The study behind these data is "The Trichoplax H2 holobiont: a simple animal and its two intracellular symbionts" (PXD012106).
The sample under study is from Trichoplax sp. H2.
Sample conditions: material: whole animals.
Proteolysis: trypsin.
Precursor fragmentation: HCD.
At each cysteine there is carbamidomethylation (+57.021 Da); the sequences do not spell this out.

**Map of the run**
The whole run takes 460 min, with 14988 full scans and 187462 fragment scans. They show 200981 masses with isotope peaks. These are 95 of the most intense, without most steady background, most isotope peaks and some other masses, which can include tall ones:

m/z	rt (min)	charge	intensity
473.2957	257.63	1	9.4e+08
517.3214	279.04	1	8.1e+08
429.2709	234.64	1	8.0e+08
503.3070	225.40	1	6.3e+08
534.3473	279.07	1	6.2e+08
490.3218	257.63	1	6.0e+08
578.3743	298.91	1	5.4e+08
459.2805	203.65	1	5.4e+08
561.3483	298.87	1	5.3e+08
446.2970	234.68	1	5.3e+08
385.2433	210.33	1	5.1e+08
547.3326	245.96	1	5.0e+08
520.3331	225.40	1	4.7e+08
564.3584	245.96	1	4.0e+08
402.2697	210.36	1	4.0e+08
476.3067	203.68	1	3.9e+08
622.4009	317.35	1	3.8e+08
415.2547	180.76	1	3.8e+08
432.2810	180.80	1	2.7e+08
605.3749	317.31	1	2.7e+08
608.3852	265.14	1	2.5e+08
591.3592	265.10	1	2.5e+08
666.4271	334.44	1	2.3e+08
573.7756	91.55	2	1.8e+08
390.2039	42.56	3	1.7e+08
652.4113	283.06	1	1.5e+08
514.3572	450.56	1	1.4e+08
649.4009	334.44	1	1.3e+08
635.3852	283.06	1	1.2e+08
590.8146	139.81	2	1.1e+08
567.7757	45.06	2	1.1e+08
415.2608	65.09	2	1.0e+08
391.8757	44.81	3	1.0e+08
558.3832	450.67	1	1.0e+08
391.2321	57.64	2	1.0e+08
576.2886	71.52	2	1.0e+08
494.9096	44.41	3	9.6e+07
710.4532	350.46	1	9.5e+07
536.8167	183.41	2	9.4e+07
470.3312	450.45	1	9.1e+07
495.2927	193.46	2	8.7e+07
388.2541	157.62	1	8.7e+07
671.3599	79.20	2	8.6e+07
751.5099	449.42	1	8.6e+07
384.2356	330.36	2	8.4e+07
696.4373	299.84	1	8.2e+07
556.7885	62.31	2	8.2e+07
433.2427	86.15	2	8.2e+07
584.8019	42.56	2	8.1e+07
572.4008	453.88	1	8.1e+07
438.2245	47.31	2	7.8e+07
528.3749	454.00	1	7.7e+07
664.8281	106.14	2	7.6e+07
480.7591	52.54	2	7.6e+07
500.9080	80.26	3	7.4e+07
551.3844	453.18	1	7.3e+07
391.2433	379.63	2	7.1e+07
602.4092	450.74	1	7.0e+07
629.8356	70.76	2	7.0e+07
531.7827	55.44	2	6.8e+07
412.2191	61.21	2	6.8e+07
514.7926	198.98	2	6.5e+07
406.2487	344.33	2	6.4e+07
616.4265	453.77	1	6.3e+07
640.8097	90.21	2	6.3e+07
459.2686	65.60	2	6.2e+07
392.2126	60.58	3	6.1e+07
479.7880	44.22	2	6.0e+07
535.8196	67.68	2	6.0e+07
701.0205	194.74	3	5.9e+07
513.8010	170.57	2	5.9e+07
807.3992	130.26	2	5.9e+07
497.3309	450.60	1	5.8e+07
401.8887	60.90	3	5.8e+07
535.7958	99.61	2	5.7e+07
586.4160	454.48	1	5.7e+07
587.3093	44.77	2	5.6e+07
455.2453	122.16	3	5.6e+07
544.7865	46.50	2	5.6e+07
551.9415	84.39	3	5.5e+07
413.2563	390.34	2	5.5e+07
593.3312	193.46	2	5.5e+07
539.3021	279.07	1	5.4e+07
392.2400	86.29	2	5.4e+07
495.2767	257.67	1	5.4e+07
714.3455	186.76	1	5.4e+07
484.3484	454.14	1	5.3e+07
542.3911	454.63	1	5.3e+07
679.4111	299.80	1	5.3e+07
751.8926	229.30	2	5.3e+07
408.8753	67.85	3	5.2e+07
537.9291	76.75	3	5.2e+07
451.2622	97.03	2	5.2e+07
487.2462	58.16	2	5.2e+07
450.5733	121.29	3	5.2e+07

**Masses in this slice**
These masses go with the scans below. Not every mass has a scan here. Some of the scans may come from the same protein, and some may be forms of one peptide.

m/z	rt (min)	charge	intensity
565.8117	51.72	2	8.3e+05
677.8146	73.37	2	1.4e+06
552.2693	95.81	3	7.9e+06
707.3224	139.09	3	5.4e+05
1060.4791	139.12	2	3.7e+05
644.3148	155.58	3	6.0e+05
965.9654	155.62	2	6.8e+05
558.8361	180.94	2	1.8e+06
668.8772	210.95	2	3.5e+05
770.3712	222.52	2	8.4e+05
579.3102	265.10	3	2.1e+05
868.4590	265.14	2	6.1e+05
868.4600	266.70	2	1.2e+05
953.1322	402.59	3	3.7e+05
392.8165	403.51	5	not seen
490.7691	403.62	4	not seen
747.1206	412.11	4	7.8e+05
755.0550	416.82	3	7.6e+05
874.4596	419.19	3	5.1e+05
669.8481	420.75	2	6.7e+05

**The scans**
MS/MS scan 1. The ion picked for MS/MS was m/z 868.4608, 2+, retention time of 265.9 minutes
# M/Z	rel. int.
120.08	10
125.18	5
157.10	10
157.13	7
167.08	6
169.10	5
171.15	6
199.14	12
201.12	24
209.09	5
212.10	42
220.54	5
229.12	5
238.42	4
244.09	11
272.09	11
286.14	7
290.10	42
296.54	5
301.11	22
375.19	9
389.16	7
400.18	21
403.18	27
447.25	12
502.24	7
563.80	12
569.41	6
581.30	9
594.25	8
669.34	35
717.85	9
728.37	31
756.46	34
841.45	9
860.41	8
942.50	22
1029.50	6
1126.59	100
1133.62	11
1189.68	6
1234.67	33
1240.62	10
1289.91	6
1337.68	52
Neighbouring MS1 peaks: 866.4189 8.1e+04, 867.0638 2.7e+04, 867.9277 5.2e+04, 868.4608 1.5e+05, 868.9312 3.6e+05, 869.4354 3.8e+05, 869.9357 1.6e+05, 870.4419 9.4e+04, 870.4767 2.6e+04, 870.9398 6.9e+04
Marked peaks: {"b3": 290.10, "y7": 756.46, "y11": 1234.67, "b4": 403.18, "y4": 447.25, "y10": 1133.62, "b3-H2O": 272.09, "imm F": 120.08, "a4": 375.19, "b5": 502.24}
Proposed sequence: SSDLVTFTEPLVSNVK
How sure: fairly high, 90%
Other candidates: none
Source protein: Gasdermin pore forming domain-containing protein (TRIADDRAFT_52857, B3RMM6, Trichoplax adhaerens)
Another precursor seems to contribute: VGENPNPSTLFSFATR (2+, m/z 868.93): b2 157.10, b3 286.14, b4 400.18, y5 581.30, y6 728.37, y7 841.45, y8 942.50, y11 1240.62, y12 1337.68

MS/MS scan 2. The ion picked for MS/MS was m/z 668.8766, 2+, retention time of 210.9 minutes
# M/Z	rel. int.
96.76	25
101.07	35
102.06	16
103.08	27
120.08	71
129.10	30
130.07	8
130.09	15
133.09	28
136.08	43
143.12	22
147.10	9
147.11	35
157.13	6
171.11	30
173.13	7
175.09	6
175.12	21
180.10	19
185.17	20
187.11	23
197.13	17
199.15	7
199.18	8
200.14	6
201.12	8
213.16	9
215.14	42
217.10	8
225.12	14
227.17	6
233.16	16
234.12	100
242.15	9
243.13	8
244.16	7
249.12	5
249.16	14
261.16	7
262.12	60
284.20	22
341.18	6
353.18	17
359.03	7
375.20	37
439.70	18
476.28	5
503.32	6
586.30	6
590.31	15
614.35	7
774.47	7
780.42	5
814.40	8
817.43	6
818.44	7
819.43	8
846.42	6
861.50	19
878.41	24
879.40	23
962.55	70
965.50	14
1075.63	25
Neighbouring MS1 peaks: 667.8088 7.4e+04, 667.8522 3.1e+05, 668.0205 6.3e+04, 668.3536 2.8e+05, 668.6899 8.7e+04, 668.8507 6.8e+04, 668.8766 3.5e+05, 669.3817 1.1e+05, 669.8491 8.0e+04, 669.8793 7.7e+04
Marked peaks: {"a2": 234.12, "imm F": 120.08, "y10": 962.55, "b2": 262.12, "b3": 375.20, "y1": 147.11, "y1-H2O": 129.10, "y11": 1075.63, "y9": 861.50, "y1-NH3": 130.09, "y8": 774.47, "y5": 503.32}
Proposed sequence: NFITSASLGTVVK
How sure: high, 99%
Other candidates: none
Source protein: Gasdermin pore forming domain-containing protein (TRIADDRAFT_52857, B3RMM6, Trichoplax adhaerens)

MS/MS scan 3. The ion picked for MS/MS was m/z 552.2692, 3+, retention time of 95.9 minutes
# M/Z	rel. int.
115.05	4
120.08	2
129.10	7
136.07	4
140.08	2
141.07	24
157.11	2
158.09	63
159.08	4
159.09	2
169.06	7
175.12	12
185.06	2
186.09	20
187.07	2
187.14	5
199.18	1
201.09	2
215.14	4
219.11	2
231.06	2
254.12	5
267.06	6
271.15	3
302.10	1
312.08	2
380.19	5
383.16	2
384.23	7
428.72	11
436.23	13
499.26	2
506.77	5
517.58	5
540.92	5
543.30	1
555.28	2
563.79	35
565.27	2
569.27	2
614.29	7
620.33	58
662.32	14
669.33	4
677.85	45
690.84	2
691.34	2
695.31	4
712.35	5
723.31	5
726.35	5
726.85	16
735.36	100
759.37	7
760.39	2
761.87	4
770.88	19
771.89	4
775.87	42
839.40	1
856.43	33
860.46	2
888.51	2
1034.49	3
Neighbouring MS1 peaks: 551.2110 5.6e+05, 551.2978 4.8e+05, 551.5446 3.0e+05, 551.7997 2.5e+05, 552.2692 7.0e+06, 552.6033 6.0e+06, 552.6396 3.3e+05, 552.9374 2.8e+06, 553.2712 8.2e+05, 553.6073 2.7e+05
Marked peaks: none
Proposed sequence: no peptide assigned

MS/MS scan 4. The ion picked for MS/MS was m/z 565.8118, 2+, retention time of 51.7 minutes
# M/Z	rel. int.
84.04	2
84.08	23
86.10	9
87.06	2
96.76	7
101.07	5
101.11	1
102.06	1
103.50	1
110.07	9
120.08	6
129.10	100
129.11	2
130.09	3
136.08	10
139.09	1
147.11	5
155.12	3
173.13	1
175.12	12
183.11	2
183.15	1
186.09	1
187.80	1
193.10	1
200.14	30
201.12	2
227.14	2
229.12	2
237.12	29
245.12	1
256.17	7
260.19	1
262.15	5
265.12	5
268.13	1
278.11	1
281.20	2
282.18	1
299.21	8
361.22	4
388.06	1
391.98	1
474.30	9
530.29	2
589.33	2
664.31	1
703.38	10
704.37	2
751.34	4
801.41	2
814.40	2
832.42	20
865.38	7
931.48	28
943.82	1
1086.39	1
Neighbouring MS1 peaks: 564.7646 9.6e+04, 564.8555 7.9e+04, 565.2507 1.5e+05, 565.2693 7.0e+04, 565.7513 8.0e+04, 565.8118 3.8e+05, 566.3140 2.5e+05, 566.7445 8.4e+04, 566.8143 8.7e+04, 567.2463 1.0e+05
Marked peaks: {"b2": 200.14, "y8": 931.48, "imm K-NH3": 84.08, "y7": 832.42, "y1": 175.12, "y6": 703.38, "imm L/I": 86.10, "y4": 474.30, "b3": 299.21, "y2": 262.15, "y3": 361.22, "y5": 589.33, "imm R": 129.11, "b3-H2O": 281.20, "imm N": 87.06, "y9²⁺": 530.29, "b2-NH3": 183.11, "imm E-H2O": 84.04, "y7-H2O": 814.40, "imm E": 102.06, "imm K": 101.11, "b3-NH3": 282.18, "y2-NH3": 245.12}
Proposed sequence: AKVENDLVSR
How sure: high, 99%
Other candidates: none
Source protein: Gasdermin pore forming domain-containing protein (TRIADDRAFT_52857, B3RMM6, Trichoplax adhaerens)

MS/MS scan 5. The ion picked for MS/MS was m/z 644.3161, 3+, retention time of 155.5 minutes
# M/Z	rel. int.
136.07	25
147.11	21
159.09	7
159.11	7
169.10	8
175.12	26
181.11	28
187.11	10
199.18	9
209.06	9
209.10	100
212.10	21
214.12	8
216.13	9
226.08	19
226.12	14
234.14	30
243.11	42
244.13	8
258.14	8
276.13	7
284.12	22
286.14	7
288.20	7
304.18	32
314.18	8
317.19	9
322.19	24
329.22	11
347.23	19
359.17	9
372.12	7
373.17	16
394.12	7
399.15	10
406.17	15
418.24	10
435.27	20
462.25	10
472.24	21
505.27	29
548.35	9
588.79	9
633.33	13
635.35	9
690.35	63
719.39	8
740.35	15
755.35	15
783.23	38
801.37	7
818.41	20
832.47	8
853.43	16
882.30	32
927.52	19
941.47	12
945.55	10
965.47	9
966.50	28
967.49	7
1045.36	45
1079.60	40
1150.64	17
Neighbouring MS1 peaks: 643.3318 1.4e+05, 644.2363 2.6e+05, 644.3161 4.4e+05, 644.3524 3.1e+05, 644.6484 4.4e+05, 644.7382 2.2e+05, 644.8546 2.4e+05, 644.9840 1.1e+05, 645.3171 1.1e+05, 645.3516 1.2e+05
Marked peaks: {"y7": 690.35, "y5": 505.27, "y1": 175.12, "int DPA": 284.12, "b5": 472.24, "y8": 818.41, "int SGLD": 373.17, "b8": 755.35, "b3-H2O": 226.12, "y6": 633.33, "int DPAD": 399.15, "b2": 187.11, "y4": 418.24, "y9": 965.47, "int PNF": 359.17, "y3": 317.19, "y11²⁺": 588.79, "a3": 216.13, "b2-H2O": 169.10, "int SGL": 258.14, "b3": 244.13, "a2": 159.11, "int GLD": 286.14, "y8-NH3": 801.37}
Proposed sequence: VSGLDPADPNFQGQSTAAR
How sure: high, 99%
Other candidates: none
Source protein: Lipase domain-containing protein (TRIADDRAFT_64061, B3S1S5, Trichoplax adhaerens)
Another precursor seems to contribute: HALIIYDDLSK (2+, m/z 644.35): y1 147.11, b2 209.10, y2 234.14, b3 322.19, y3 347.23, b4 435.27, y4 462.25, b5 548.35, y6 740.35, y7 853.43, b8 941.47, y9 1079.60

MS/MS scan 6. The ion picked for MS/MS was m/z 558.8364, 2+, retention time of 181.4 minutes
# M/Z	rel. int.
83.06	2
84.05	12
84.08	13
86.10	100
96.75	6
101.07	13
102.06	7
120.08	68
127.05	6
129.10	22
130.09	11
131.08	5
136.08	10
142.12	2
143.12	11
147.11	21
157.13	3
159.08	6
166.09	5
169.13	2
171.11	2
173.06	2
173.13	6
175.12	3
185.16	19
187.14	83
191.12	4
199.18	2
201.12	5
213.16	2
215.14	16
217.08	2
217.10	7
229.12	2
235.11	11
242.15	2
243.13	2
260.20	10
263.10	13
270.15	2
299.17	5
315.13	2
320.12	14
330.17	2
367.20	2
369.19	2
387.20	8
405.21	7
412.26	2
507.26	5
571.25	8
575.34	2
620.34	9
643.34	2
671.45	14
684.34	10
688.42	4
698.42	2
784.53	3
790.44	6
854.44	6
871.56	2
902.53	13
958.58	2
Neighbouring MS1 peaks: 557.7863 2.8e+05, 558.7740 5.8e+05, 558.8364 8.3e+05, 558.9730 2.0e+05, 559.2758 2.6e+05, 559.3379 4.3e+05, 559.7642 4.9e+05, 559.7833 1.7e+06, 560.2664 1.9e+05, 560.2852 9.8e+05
Marked peaks: {"imm L/I": 86.10, "y1-H2O": 129.10, "y1": 147.11, "y6": 671.45, "imm Q": 101.07, "imm K-NH3": 84.08, "imm Q-NH3": 84.05, "y1-NH3": 130.09, "y2": 260.20, "b2": 159.08, "a2": 131.08, "int GLQ": 299.17, "y7": 784.53, "b4-H2O": 315.13, "int IGLQ": 412.26, "y8": 871.56, "y9": 958.58}
Proposed sequence: ASSSIGLQILK
How sure: high, 99%
Other candidates: none
Source protein: Gasdermin pore forming domain-containing protein (TRIADDRAFT_52857, B3RMM6, Trichoplax adhaerens)
Another precursor seems to contribute: FDGILGM(+15.99)GYK (2+, m/z 558.77): b2 263.10, b3 320.12, y3 367.20, y5 571.25, y6 684.34, y8 854.44

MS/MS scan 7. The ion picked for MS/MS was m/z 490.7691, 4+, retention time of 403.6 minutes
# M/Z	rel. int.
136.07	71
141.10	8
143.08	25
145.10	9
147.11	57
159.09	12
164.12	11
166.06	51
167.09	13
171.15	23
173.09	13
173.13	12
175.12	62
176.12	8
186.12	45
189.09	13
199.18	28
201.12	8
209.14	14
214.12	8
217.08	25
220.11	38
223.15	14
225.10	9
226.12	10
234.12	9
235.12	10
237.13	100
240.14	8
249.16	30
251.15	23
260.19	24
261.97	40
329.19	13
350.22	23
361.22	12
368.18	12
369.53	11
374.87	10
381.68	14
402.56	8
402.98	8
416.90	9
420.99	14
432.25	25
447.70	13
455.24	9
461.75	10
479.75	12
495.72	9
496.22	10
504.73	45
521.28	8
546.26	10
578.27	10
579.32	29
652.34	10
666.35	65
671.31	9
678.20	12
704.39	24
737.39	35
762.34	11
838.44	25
Marked peaks: {"b2": 237.13, "y6": 666.35, "y1": 175.12, "y7": 737.39, "y5": 579.32, "y4": 432.25, "y8": 838.44, "b3": 350.22, "a2": 209.14, "b6²⁺": 329.19, "y3": 361.22, "b11³⁺": 374.87, "y13²⁺": 652.34}
Proposed sequence: VHIIGHSLGAHTASFASVR
How sure: high, 99%
Other candidates: none
Source protein: Lipase domain-containing protein (TRIADDRAFT_64061, B3S1S5, Trichoplax adhaerens)

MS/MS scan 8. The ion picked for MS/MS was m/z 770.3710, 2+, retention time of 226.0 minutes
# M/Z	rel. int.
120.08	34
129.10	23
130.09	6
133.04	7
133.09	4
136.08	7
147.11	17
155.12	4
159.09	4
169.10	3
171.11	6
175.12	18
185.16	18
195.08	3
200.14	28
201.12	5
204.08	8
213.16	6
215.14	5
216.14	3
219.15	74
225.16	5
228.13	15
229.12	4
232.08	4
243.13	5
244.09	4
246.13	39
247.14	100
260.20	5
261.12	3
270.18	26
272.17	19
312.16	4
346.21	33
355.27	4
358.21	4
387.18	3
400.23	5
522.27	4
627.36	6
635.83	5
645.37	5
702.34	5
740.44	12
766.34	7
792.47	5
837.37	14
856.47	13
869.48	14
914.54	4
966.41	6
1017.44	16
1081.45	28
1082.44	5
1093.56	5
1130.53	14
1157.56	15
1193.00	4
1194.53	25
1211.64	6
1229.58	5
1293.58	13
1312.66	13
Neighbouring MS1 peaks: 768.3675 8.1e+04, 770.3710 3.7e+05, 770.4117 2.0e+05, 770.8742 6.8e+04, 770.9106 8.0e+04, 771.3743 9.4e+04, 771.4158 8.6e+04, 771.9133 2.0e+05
Marked peaks: none
Proposed sequence: not identified

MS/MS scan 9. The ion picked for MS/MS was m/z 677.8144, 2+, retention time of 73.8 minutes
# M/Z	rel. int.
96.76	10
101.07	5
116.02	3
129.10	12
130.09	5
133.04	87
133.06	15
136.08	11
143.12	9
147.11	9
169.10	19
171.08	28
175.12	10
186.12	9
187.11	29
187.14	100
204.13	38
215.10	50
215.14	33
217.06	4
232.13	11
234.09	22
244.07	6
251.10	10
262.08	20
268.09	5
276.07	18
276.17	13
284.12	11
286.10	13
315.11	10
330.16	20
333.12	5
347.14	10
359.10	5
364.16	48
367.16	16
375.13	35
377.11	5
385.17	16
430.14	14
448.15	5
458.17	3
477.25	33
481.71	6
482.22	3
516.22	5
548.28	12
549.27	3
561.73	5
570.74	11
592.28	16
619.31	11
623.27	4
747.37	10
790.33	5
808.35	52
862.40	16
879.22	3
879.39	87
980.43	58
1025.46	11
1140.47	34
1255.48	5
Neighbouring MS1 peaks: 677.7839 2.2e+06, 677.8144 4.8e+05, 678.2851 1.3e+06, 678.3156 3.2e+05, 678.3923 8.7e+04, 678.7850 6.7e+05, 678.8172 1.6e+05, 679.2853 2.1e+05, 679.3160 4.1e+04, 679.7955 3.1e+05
Marked peaks: {"a2": 187.14, "b2": 215.14, "b3": 330.16, "y8": 862.40, "y2": 276.17, "y5": 548.28, "imm Y": 136.08, "y6": 619.31, "y9": 1025.46, "y7": 747.37, "y1": 175.12, "imm Q": 101.07}
Proposed sequence: TLDYDQASANTR
How sure: high, 99%
Other candidates: none
Source protein: Lipase domain-containing protein (TRIADDRAFT_64061, B3S1S5, Trichoplax adhaerens)
Another precursor seems to contribute: VDCTAESDLCGK (2+, m/z 677.78): y1 147.11, y2 204.13, b2 215.10, y3 364.16, b3 375.13, y4 477.25, y5 592.28, y7 808.35, y8 879.39, y9 980.43

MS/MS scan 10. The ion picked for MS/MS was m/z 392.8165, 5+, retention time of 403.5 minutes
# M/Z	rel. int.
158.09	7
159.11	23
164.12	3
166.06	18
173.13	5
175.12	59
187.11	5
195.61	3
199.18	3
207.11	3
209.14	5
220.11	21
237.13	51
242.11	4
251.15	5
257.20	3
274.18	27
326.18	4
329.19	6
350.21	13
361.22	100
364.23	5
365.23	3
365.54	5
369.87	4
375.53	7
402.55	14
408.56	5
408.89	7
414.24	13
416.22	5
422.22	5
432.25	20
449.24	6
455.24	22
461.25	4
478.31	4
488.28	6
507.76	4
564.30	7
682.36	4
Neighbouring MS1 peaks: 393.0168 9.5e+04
Same neutral mass as scan 7, in a different charge state and at about the same time. Shared peaks include that scan's b2, b3, b6²⁺, y1, y3 and y4.
Marked peaks: {"y3": 361.22, "y1": 175.12, "b2": 237.13, "y2": 274.18, "int SV-CO": 159.11, "y4": 432.25, "b3": 350.21, "y4-H2O": 414.24, "y1-NH3": 158.09, "b12³⁺ isotope": 408.89, "b6²⁺": 329.19, "int HI": 251.15, "b12³⁺": 408.56, "int HII": 364.23, "int SV": 187.11, "a2": 209.14, "b14-H2O²⁺": 682.36, "b14³⁺": 461.25}
Proposed sequence: VHIIGHSLGAHTASFASVR
How sure: high, 99%
Other candidates: none
Source protein: Lipase domain-containing protein (TRIADDRAFT_64061, B3S1S5, Trichoplax adhaerens)

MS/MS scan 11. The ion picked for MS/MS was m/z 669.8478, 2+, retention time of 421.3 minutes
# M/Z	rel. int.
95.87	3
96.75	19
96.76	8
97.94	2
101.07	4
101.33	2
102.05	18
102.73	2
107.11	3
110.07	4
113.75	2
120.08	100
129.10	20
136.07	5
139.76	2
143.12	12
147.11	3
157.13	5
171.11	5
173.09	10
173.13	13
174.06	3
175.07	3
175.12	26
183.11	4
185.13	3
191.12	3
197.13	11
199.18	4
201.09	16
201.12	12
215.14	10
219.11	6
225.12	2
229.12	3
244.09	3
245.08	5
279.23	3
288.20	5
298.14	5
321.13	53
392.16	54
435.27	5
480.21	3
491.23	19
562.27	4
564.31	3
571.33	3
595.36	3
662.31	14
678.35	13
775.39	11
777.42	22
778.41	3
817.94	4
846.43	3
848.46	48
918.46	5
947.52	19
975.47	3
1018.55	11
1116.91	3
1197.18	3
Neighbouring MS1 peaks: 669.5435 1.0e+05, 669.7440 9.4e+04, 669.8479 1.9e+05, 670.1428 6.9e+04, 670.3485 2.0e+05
Marked peaks: {"imm F": 120.08, "b3": 392.16, "b2": 321.13, "y7": 848.46, "y1": 175.12, "y6": 777.42, "y8": 947.52, "b4": 491.23, "imm E": 102.05, "y5": 678.35, "int AV-CO": 143.12, "int FA": 219.11, "y2": 288.20, "int AV": 171.11, "y3": 435.27, "b5": 562.27, "int FA-CO": 191.12, "y4": 564.31, "int NE": 244.09, "b1": 174.06}
Proposed sequence: (+42.01)-MFAVAVNEFIR
How sure: high, 99%
Other candidates: none
Source protein: Gasdermin pore forming domain-containing protein (TRIADDRAFT_52857, B3RMM6, Trichoplax adhaerens)

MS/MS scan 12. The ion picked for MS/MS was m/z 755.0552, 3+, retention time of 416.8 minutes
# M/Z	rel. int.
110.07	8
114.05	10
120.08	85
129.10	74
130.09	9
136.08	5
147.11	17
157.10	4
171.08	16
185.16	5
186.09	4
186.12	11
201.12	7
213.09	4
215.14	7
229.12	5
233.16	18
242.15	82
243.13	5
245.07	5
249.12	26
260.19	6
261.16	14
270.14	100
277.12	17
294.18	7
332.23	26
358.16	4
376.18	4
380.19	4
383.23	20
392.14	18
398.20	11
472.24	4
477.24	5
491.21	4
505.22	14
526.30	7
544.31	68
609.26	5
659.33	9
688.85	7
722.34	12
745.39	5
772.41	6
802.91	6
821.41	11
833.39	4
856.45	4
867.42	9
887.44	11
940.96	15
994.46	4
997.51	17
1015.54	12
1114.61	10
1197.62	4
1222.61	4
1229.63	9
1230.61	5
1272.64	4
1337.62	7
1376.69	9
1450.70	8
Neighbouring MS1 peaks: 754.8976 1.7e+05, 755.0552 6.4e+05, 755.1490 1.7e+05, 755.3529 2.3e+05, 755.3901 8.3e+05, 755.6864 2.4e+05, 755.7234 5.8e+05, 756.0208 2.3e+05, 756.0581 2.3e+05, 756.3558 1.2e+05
Marked peaks: {"b3": 270.14, "imm F": 120.08, "a3": 242.15, "y1-H2O": 129.10, "y5": 544.31, "int FE-CO": 249.12, "y3": 332.23, "b4": 383.23, "int FED": 392.14, "int LF-CO": 233.16, "y1": 147.11, "y17²⁺": 997.51, "int FE": 277.12, "b2": 171.08, "y16²⁺": 940.96, "int LFED": 505.22, "int LF": 261.16, "y9": 1015.54, "int GK": 186.12, "b8": 887.44, "int PDGK": 398.20, "b1": 114.05, "y10": 1114.61, "y1-NH3": 130.09, "b12": 1376.69, "y15²⁺": 867.42, "y11": 1229.63, "b6": 659.33, "int DI-CO": 201.12, "b12²⁺": 688.85, "y5-H2O": 526.30, "y7": 772.41, "b14²⁺": 802.91, "int ED": 245.07, "int DI": 229.12, "y13²⁺": 745.39, "int EDI": 358.16, "int DP": 213.09, "int DIF": 376.18, "int KDID": 472.24, "int GV": 157.10, "int DIFD": 491.21}
Proposed sequence: (+42.01)-AGVLFEDIFDVKDIDPDGKK
How sure: high, 99%
Other candidates: none
Source protein: DNA-directed RNA polymerases I, II, and III subunit RPABC3 (TRIADDRAFT_56007, B3RTQ3, Trichoplax adhaerens)

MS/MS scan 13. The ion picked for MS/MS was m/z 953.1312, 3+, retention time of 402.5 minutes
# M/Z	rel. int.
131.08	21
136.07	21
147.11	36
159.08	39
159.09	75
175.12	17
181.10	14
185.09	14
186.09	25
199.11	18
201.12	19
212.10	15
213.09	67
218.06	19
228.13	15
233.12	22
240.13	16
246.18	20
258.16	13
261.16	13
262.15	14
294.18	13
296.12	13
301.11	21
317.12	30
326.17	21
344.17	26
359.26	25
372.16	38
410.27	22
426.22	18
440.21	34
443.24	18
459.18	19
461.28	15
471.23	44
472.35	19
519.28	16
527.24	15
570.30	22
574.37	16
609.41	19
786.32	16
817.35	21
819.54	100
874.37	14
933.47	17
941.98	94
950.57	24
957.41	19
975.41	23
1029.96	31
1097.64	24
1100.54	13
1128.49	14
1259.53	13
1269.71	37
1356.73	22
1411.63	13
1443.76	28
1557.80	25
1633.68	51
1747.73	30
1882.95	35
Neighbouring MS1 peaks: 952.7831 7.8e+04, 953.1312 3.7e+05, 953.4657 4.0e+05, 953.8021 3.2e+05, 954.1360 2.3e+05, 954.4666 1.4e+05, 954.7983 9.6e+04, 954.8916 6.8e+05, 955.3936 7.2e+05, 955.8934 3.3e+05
Marked peaks: {"y7": 819.54, "y17²⁺": 941.98, "int PD": 213.09, "b2": 159.08, "y11": 1269.71, "y1": 147.11, "y17": 1882.95, "int PDIN": 440.21, "int CGV": 317.12, "y13": 1443.76, "int GQ": 186.09, "y14": 1557.80, "y3": 359.26, "y9": 1097.64, "y8": 950.57, "b10": 975.41, "y12": 1356.73, "y7²⁺": 410.27, "int PDI": 326.17, "int GQD": 301.11, "a2": 131.08, "y2": 246.18, "int CG": 218.06, "y4": 472.35, "int SL": 201.12, "b10-H2O": 957.41, "b5": 459.18, "y5": 609.41, "y17-NH3²⁺": 933.47, "int PLHII": 574.37, "int PLHI": 461.28, "int IN": 228.13, "int PD-CO": 185.09}
Proposed sequence: SAGQDSLCGVPDINSSGDFMPLHIIVK
How sure: high, 99%
Other candidates: none
Source protein: Gasdermin pore forming domain-containing protein (TRIADDRAFT_52857, B3RMM6, Trichoplax adhaerens)

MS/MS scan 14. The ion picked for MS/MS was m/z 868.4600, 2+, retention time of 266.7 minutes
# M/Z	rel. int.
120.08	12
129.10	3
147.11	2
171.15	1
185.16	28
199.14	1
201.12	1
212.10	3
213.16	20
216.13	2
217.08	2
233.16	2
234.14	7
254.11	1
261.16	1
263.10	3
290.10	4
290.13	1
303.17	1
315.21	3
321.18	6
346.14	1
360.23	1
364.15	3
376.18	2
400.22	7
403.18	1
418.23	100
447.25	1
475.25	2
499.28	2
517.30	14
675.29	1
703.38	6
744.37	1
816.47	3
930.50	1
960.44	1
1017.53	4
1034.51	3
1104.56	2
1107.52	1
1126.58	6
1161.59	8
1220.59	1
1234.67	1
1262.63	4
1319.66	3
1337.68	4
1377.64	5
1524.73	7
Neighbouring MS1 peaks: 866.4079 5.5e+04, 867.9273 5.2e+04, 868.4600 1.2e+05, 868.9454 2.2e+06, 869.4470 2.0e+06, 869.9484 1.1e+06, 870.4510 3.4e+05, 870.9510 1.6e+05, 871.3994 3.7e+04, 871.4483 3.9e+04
The same precursor as scan 1. The peaks in common include that scan's b3, b4, y4 and y11.
Marked peaks: {"imm F": 120.08, "b3": 290.10, "y1-H2O": 129.10, "y1": 147.11, "b4": 403.18, "y4": 447.25, "y3": 360.23, "y11": 1234.67}
Proposed sequence: SSDLVTFTEPLVSNVK
How sure: fairly high, 90%
Other candidates: none
Source protein: Gasdermin pore forming domain-containing protein (TRIADDRAFT_52857, B3RMM6, Trichoplax adhaerens)
Another precursor seems to contribute: VLFDTGSSNLWVPSSK (2+, m/z 868.95): b2 213.16, y2 234.14, y3 321.18, y4 418.23, b4 475.25, y5 517.30, y6 703.38, y8 930.50, b10 1034.51, y10 1104.56, y11 1161.59, b11 1220.59, y12 1262.63, b12 1319.66, y14 1524.73

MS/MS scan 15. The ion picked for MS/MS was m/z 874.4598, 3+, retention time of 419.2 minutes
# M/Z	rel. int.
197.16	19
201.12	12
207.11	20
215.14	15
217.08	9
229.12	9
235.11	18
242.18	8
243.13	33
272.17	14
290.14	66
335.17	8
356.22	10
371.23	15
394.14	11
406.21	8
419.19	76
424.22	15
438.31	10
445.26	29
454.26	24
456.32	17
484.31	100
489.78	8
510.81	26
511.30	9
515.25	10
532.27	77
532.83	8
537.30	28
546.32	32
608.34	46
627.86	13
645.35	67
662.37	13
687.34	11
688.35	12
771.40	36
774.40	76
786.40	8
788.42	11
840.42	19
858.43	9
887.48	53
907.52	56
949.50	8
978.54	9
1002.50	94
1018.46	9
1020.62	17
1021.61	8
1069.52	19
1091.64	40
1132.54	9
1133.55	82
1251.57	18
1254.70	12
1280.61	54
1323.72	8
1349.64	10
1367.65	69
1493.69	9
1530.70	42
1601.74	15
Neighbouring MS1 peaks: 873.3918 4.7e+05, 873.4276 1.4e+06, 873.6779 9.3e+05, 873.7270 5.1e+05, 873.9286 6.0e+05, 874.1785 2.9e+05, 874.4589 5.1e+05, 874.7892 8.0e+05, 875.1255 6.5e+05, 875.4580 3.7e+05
Marked peaks: {"b4": 484.31, "y8": 1002.50, "y9": 1133.55, "y4": 532.27, "y6": 774.40, "y3": 419.19, "y11": 1367.65, "y5": 645.35, "y2": 290.14, "b9": 907.52, "y10": 1280.61, "y7": 887.48, "y12": 1530.70, "b11": 1091.64, "int IE": 243.13, "b11²⁺": 546.32, "b9-H2O²⁺": 445.26, "int PPGTAL": 537.30, "b10²⁺": 510.81, "b9²⁺": 454.26, "int AY-CO": 207.11, "y19²⁺": 1069.52, "int AY": 235.11, "a4": 456.32, "b3": 371.23, "y13": 1601.74, "int PPGTA": 424.22, "int IE-CO": 215.14, "b12²⁺": 627.86, "b13-H2O²⁺": 662.37, "b12": 1254.70, "int DL-CO": 201.12, "int FMD": 394.14, "int IEI": 356.22, "y11-H2O": 1349.64, "int DL": 229.12, "b2": 242.18, "b13-H2O": 1323.72}
Proposed sequence: KIEIPPGTALAYSFMDLEILEDR
How sure: high, 99%
Other candidates: none
Source protein: Gasdermin pore forming domain-containing protein (TRIADDRAFT_52857, B3RMM6, Trichoplax adhaerens)

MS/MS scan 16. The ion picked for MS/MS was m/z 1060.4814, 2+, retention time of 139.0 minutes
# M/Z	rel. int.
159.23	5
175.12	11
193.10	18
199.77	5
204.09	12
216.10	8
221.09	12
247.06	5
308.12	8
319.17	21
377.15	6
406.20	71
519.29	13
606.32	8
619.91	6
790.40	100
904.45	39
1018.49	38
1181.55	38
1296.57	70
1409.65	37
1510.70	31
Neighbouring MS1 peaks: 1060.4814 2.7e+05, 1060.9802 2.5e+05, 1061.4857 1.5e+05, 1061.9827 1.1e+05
Marked peaks: {"y8": 790.40, "y4": 406.20, "y12": 1296.57, "y9": 904.45, "y11": 1181.55, "y10": 1018.49, "y13": 1409.65, "y14": 1510.70, "y3": 319.17, "a2": 193.10, "y5": 519.29, "b2": 221.09, "y1": 175.12, "y6": 606.32, "b3": 308.12, "int SQ": 216.10, "b4-H2O": 377.15}
Proposed sequence: GYSSSQTLDYNNPSSISGSR
How sure: high, 99%
Other candidates: none
Source protein: Lipase domain-containing protein (TRIADDRAFT_64061, B3S1S5, Trichoplax adhaerens)

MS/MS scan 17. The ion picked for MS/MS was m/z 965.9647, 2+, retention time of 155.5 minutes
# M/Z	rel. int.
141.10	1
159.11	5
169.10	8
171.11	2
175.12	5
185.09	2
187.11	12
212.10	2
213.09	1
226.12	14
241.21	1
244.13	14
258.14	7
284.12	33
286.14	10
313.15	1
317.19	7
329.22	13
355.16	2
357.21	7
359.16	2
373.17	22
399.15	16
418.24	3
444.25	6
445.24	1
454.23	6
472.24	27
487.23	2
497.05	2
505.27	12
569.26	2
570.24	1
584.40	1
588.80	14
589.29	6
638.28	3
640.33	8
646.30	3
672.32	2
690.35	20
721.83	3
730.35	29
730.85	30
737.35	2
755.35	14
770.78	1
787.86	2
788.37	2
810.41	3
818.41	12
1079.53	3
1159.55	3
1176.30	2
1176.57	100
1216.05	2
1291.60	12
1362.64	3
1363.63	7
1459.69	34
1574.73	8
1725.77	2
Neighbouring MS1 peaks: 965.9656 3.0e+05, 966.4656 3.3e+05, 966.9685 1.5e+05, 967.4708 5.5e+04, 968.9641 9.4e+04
The same neutral mass as scan 5, at another charge and at about the same time. The peaks in common include scan 5's b8, y1, y3, y4, y5, y7, y8 and y11²⁺.
Marked peaks: {"y11": 1176.57, "y14": 1459.69, "int DPA": 284.12, "y14²⁺ isotope": 730.85, "y14²⁺": 730.35, "b5": 472.24, "int SGLD": 373.17, "y7": 690.35, "int DPAD": 399.15, "b3-H2O": 226.12, "b3": 244.13, "b8": 755.35, "y11²⁺": 588.80, "a4": 329.22, "y5": 505.27, "b2": 187.11, "y12": 1291.60, "y8": 818.41, "int GLD": 286.14, "y15": 1574.73, "b2-H2O": 169.10, "b7": 640.33, "b4": 357.21, "y3": 317.19, "int SGL": 258.14, "a5": 444.25, "b5-H2O": 454.23, "y1": 175.12, "a2": 159.11, "y11-NH3": 1159.55, "y14-NH3²⁺": 721.83, "y12²⁺": 646.30, "y10": 1079.53, "y4": 418.24, "y13": 1362.64, "int GL": 171.11, "y15²⁺": 787.86, "int PNFQ": 487.23, "b8-H2O": 737.35, "int PN": 212.10, "int DP-CO": 185.09, "int DP": 213.09}
Proposed sequence: VSGLDPADPNFQGQSTAAR
How sure: high, 99%
Other candidates: none
Source protein: Lipase domain-containing protein (TRIADDRAFT_64061, B3S1S5, Trichoplax adhaerens)

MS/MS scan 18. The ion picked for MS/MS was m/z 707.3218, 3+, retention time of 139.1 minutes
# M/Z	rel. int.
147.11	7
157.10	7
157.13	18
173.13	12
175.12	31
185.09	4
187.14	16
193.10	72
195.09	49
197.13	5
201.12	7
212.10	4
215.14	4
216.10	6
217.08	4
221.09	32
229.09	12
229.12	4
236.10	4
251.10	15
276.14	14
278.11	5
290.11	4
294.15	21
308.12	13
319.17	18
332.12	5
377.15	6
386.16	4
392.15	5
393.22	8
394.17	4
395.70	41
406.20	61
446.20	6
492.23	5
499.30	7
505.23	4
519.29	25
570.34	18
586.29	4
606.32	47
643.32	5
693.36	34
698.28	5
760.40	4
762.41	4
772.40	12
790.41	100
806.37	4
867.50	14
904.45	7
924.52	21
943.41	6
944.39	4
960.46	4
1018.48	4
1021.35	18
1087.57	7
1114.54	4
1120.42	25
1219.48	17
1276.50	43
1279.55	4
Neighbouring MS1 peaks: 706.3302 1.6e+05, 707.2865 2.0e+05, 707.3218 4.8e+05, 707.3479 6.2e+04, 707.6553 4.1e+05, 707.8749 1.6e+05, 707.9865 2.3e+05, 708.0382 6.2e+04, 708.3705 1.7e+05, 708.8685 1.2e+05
The same neutral mass as scan 16, at another charge and at about the same time. The peaks in common include that scan's y1, y3, y4, y5, y6, y8, y9 and y10.
Marked peaks: {"y8": 790.41, "a2": 193.10, "y4": 406.20, "y6": 606.32, "y8²⁺": 395.70, "y7": 693.36, "b2": 221.09, "y1": 175.12, "y5": 519.29, "y3": 319.17, "int TL-CO": 187.14, "int YS": 251.10, "b3": 308.12, "int NN": 229.09, "y8-H2O": 772.40, "int SI-CO": 173.13, "y9": 904.45, "int SI": 201.12, "int SQ": 216.10, "b4-H2O": 377.15, "int YN": 278.11, "int TL-H2O": 197.13, "int YNN": 392.15, "int LD": 229.12, "b3-H2O": 290.11, "int NP": 212.10, "int PS": 185.09, "int TL": 215.14, "y12-NH3": 1279.55, "y10": 1018.48, "b8-H2O": 806.37}
Proposed sequence: GYSSSQTLDYNNPSSISGSR
How sure: high, 99%
Other candidates: none
Source protein: Lipase domain-containing protein (TRIADDRAFT_64061, B3S1S5, Trichoplax adhaerens)
Another precursor seems to contribute: VGGNYGPTVAPLNR (2+, m/z 707.87): b2 157.10, y4 499.30, y5 570.34, y8 867.50, y9 924.52

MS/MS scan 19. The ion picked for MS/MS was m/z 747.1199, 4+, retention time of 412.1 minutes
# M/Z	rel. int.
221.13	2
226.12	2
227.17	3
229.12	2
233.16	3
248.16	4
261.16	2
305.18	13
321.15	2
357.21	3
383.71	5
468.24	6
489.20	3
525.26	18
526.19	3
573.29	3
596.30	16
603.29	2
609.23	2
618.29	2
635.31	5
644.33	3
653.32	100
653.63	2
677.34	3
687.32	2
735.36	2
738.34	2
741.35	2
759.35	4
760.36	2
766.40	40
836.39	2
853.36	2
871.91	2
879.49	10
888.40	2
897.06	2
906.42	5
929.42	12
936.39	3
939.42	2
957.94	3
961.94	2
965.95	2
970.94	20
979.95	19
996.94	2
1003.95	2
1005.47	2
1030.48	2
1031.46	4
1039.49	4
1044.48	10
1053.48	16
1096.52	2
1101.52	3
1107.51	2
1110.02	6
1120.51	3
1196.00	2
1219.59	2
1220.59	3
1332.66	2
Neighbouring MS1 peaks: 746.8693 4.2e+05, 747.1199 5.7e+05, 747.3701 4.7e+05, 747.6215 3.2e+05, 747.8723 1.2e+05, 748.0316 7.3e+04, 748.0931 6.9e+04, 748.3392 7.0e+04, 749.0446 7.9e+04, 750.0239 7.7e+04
Marked peaks: {"y7": 653.32, "y8": 766.40, "b18-H2O²⁺": 970.94, "b18²⁺": 979.95, "y5": 525.26, "y6": 596.30, "b19²⁺": 1053.48, "y3": 305.18, "b17²⁺": 929.42, "b19-H2O²⁺": 1044.48, "y9": 879.49, "b20²⁺": 1110.02, "y4": 468.24, "y7-H2O": 635.31, "b8": 906.42, "y8²⁺": 383.71, "y2": 248.16, "b7": 759.35, "b5": 573.29, "b11 isotope": 1220.59, "b3": 357.21, "b20-NH3²⁺": 1101.52, "int FL-CO": 233.16, "int LL": 227.17, "b10": 1120.51, "b6": 644.33, "b11": 1219.59, "b2": 229.12, "b16²⁺": 871.91, "b12": 1332.66, "b15²⁺": 836.39, "b18³⁺": 653.63, "int FL": 261.16, "b8-H2O": 888.40, "b13²⁺": 735.36}
Proposed sequence: LDKTDADFVDVIHSDADTFLLGAGYGTK with an M+1 precursor
How sure: high, 99%
Other candidates: none
Source protein: Lipase domain-containing protein (TRIADDRAFT_64061, B3S1S5, Trichoplax adhaerens)

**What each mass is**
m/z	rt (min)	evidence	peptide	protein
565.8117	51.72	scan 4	AKVENDLVSR	Gasdermin pore forming domain-containing protein (B3RMM6)
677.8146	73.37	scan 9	TLDYDQASANTR	Lipase domain-containing protein (B3S1S5)
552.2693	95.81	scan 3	unknown	-
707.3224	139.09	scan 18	GYSSSQTLDYNNPSSISGSR	Lipase domain-containing protein (B3S1S5)
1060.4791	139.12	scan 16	GYSSSQTLDYNNPSSISGSR	Lipase domain-containing protein (B3S1S5)
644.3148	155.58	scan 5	VSGLDPADPNFQGQSTAAR	Lipase domain-containing protein (B3S1S5)
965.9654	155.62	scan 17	VSGLDPADPNFQGQSTAAR	Lipase domain-containing protein (B3S1S5)
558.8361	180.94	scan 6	ASSSIGLQILK	Gasdermin pore forming domain-containing protein (B3RMM6)
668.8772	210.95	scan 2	NFITSASLGTVVK	Gasdermin pore forming domain-containing protein (B3RMM6)
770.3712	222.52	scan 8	unknown	-
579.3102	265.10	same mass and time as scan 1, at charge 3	SSDLVTFTEPLVSNVK	Gasdermin pore forming domain-containing protein (B3RMM6)
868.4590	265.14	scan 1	SSDLVTFTEPLVSNVK	Gasdermin pore forming domain-containing protein (B3RMM6)
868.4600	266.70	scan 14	SSDLVTFTEPLVSNVK	Gasdermin pore forming domain-containing protein (B3RMM6)
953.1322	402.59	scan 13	SAGQDSLCGVPDINSSGDFMPLHIIVK	Gasdermin pore forming domain-containing protein (B3RMM6)
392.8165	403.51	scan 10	VHIIGHSLGAHTASFASVR	Lipase domain-containing protein (B3S1S5)
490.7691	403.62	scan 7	VHIIGHSLGAHTASFASVR	Lipase domain-containing protein (B3S1S5)
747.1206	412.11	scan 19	LDKTDADFVDVIHSDADTFLLGAGYGTK with an M+1 precursor	Lipase domain-containing protein (B3S1S5)
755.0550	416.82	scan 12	(+42.01)-AGVLFEDIFDVKDIDPDGKK	DNA-directed RNA polymerases I, II, and III subunit RPABC3 (B3RTQ3)
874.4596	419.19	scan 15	KIEIPPGTALAYSFMDLEILEDR	Gasdermin pore forming domain-containing protein (B3RMM6)
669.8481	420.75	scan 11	(+42.01)-MFAVAVNEFIR	Gasdermin pore forming domain-containing protein (B3RMM6)

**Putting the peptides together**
- Scans 1, 2, 4, 6, 11, 13, 14 and 15: 7 peptides of Gasdermin pore forming domain-containing protein (TRIADDRAFT_52857, B3RMM6, Trichoplax adhaerens). These scans cover residues 1-38, 73-99, 110-122, 140-149 and 207-229 of its 250 residues.
- Scans 5, 7, 9, 10, 16, 17, 18 and 19: 5 peptides of Lipase domain-containing protein (TRIADDRAFT_64061, B3S1S5, Trichoplax adhaerens). These scans cover residues 65-84, 133-144, 164-182 and 189-235 of its 397 residues.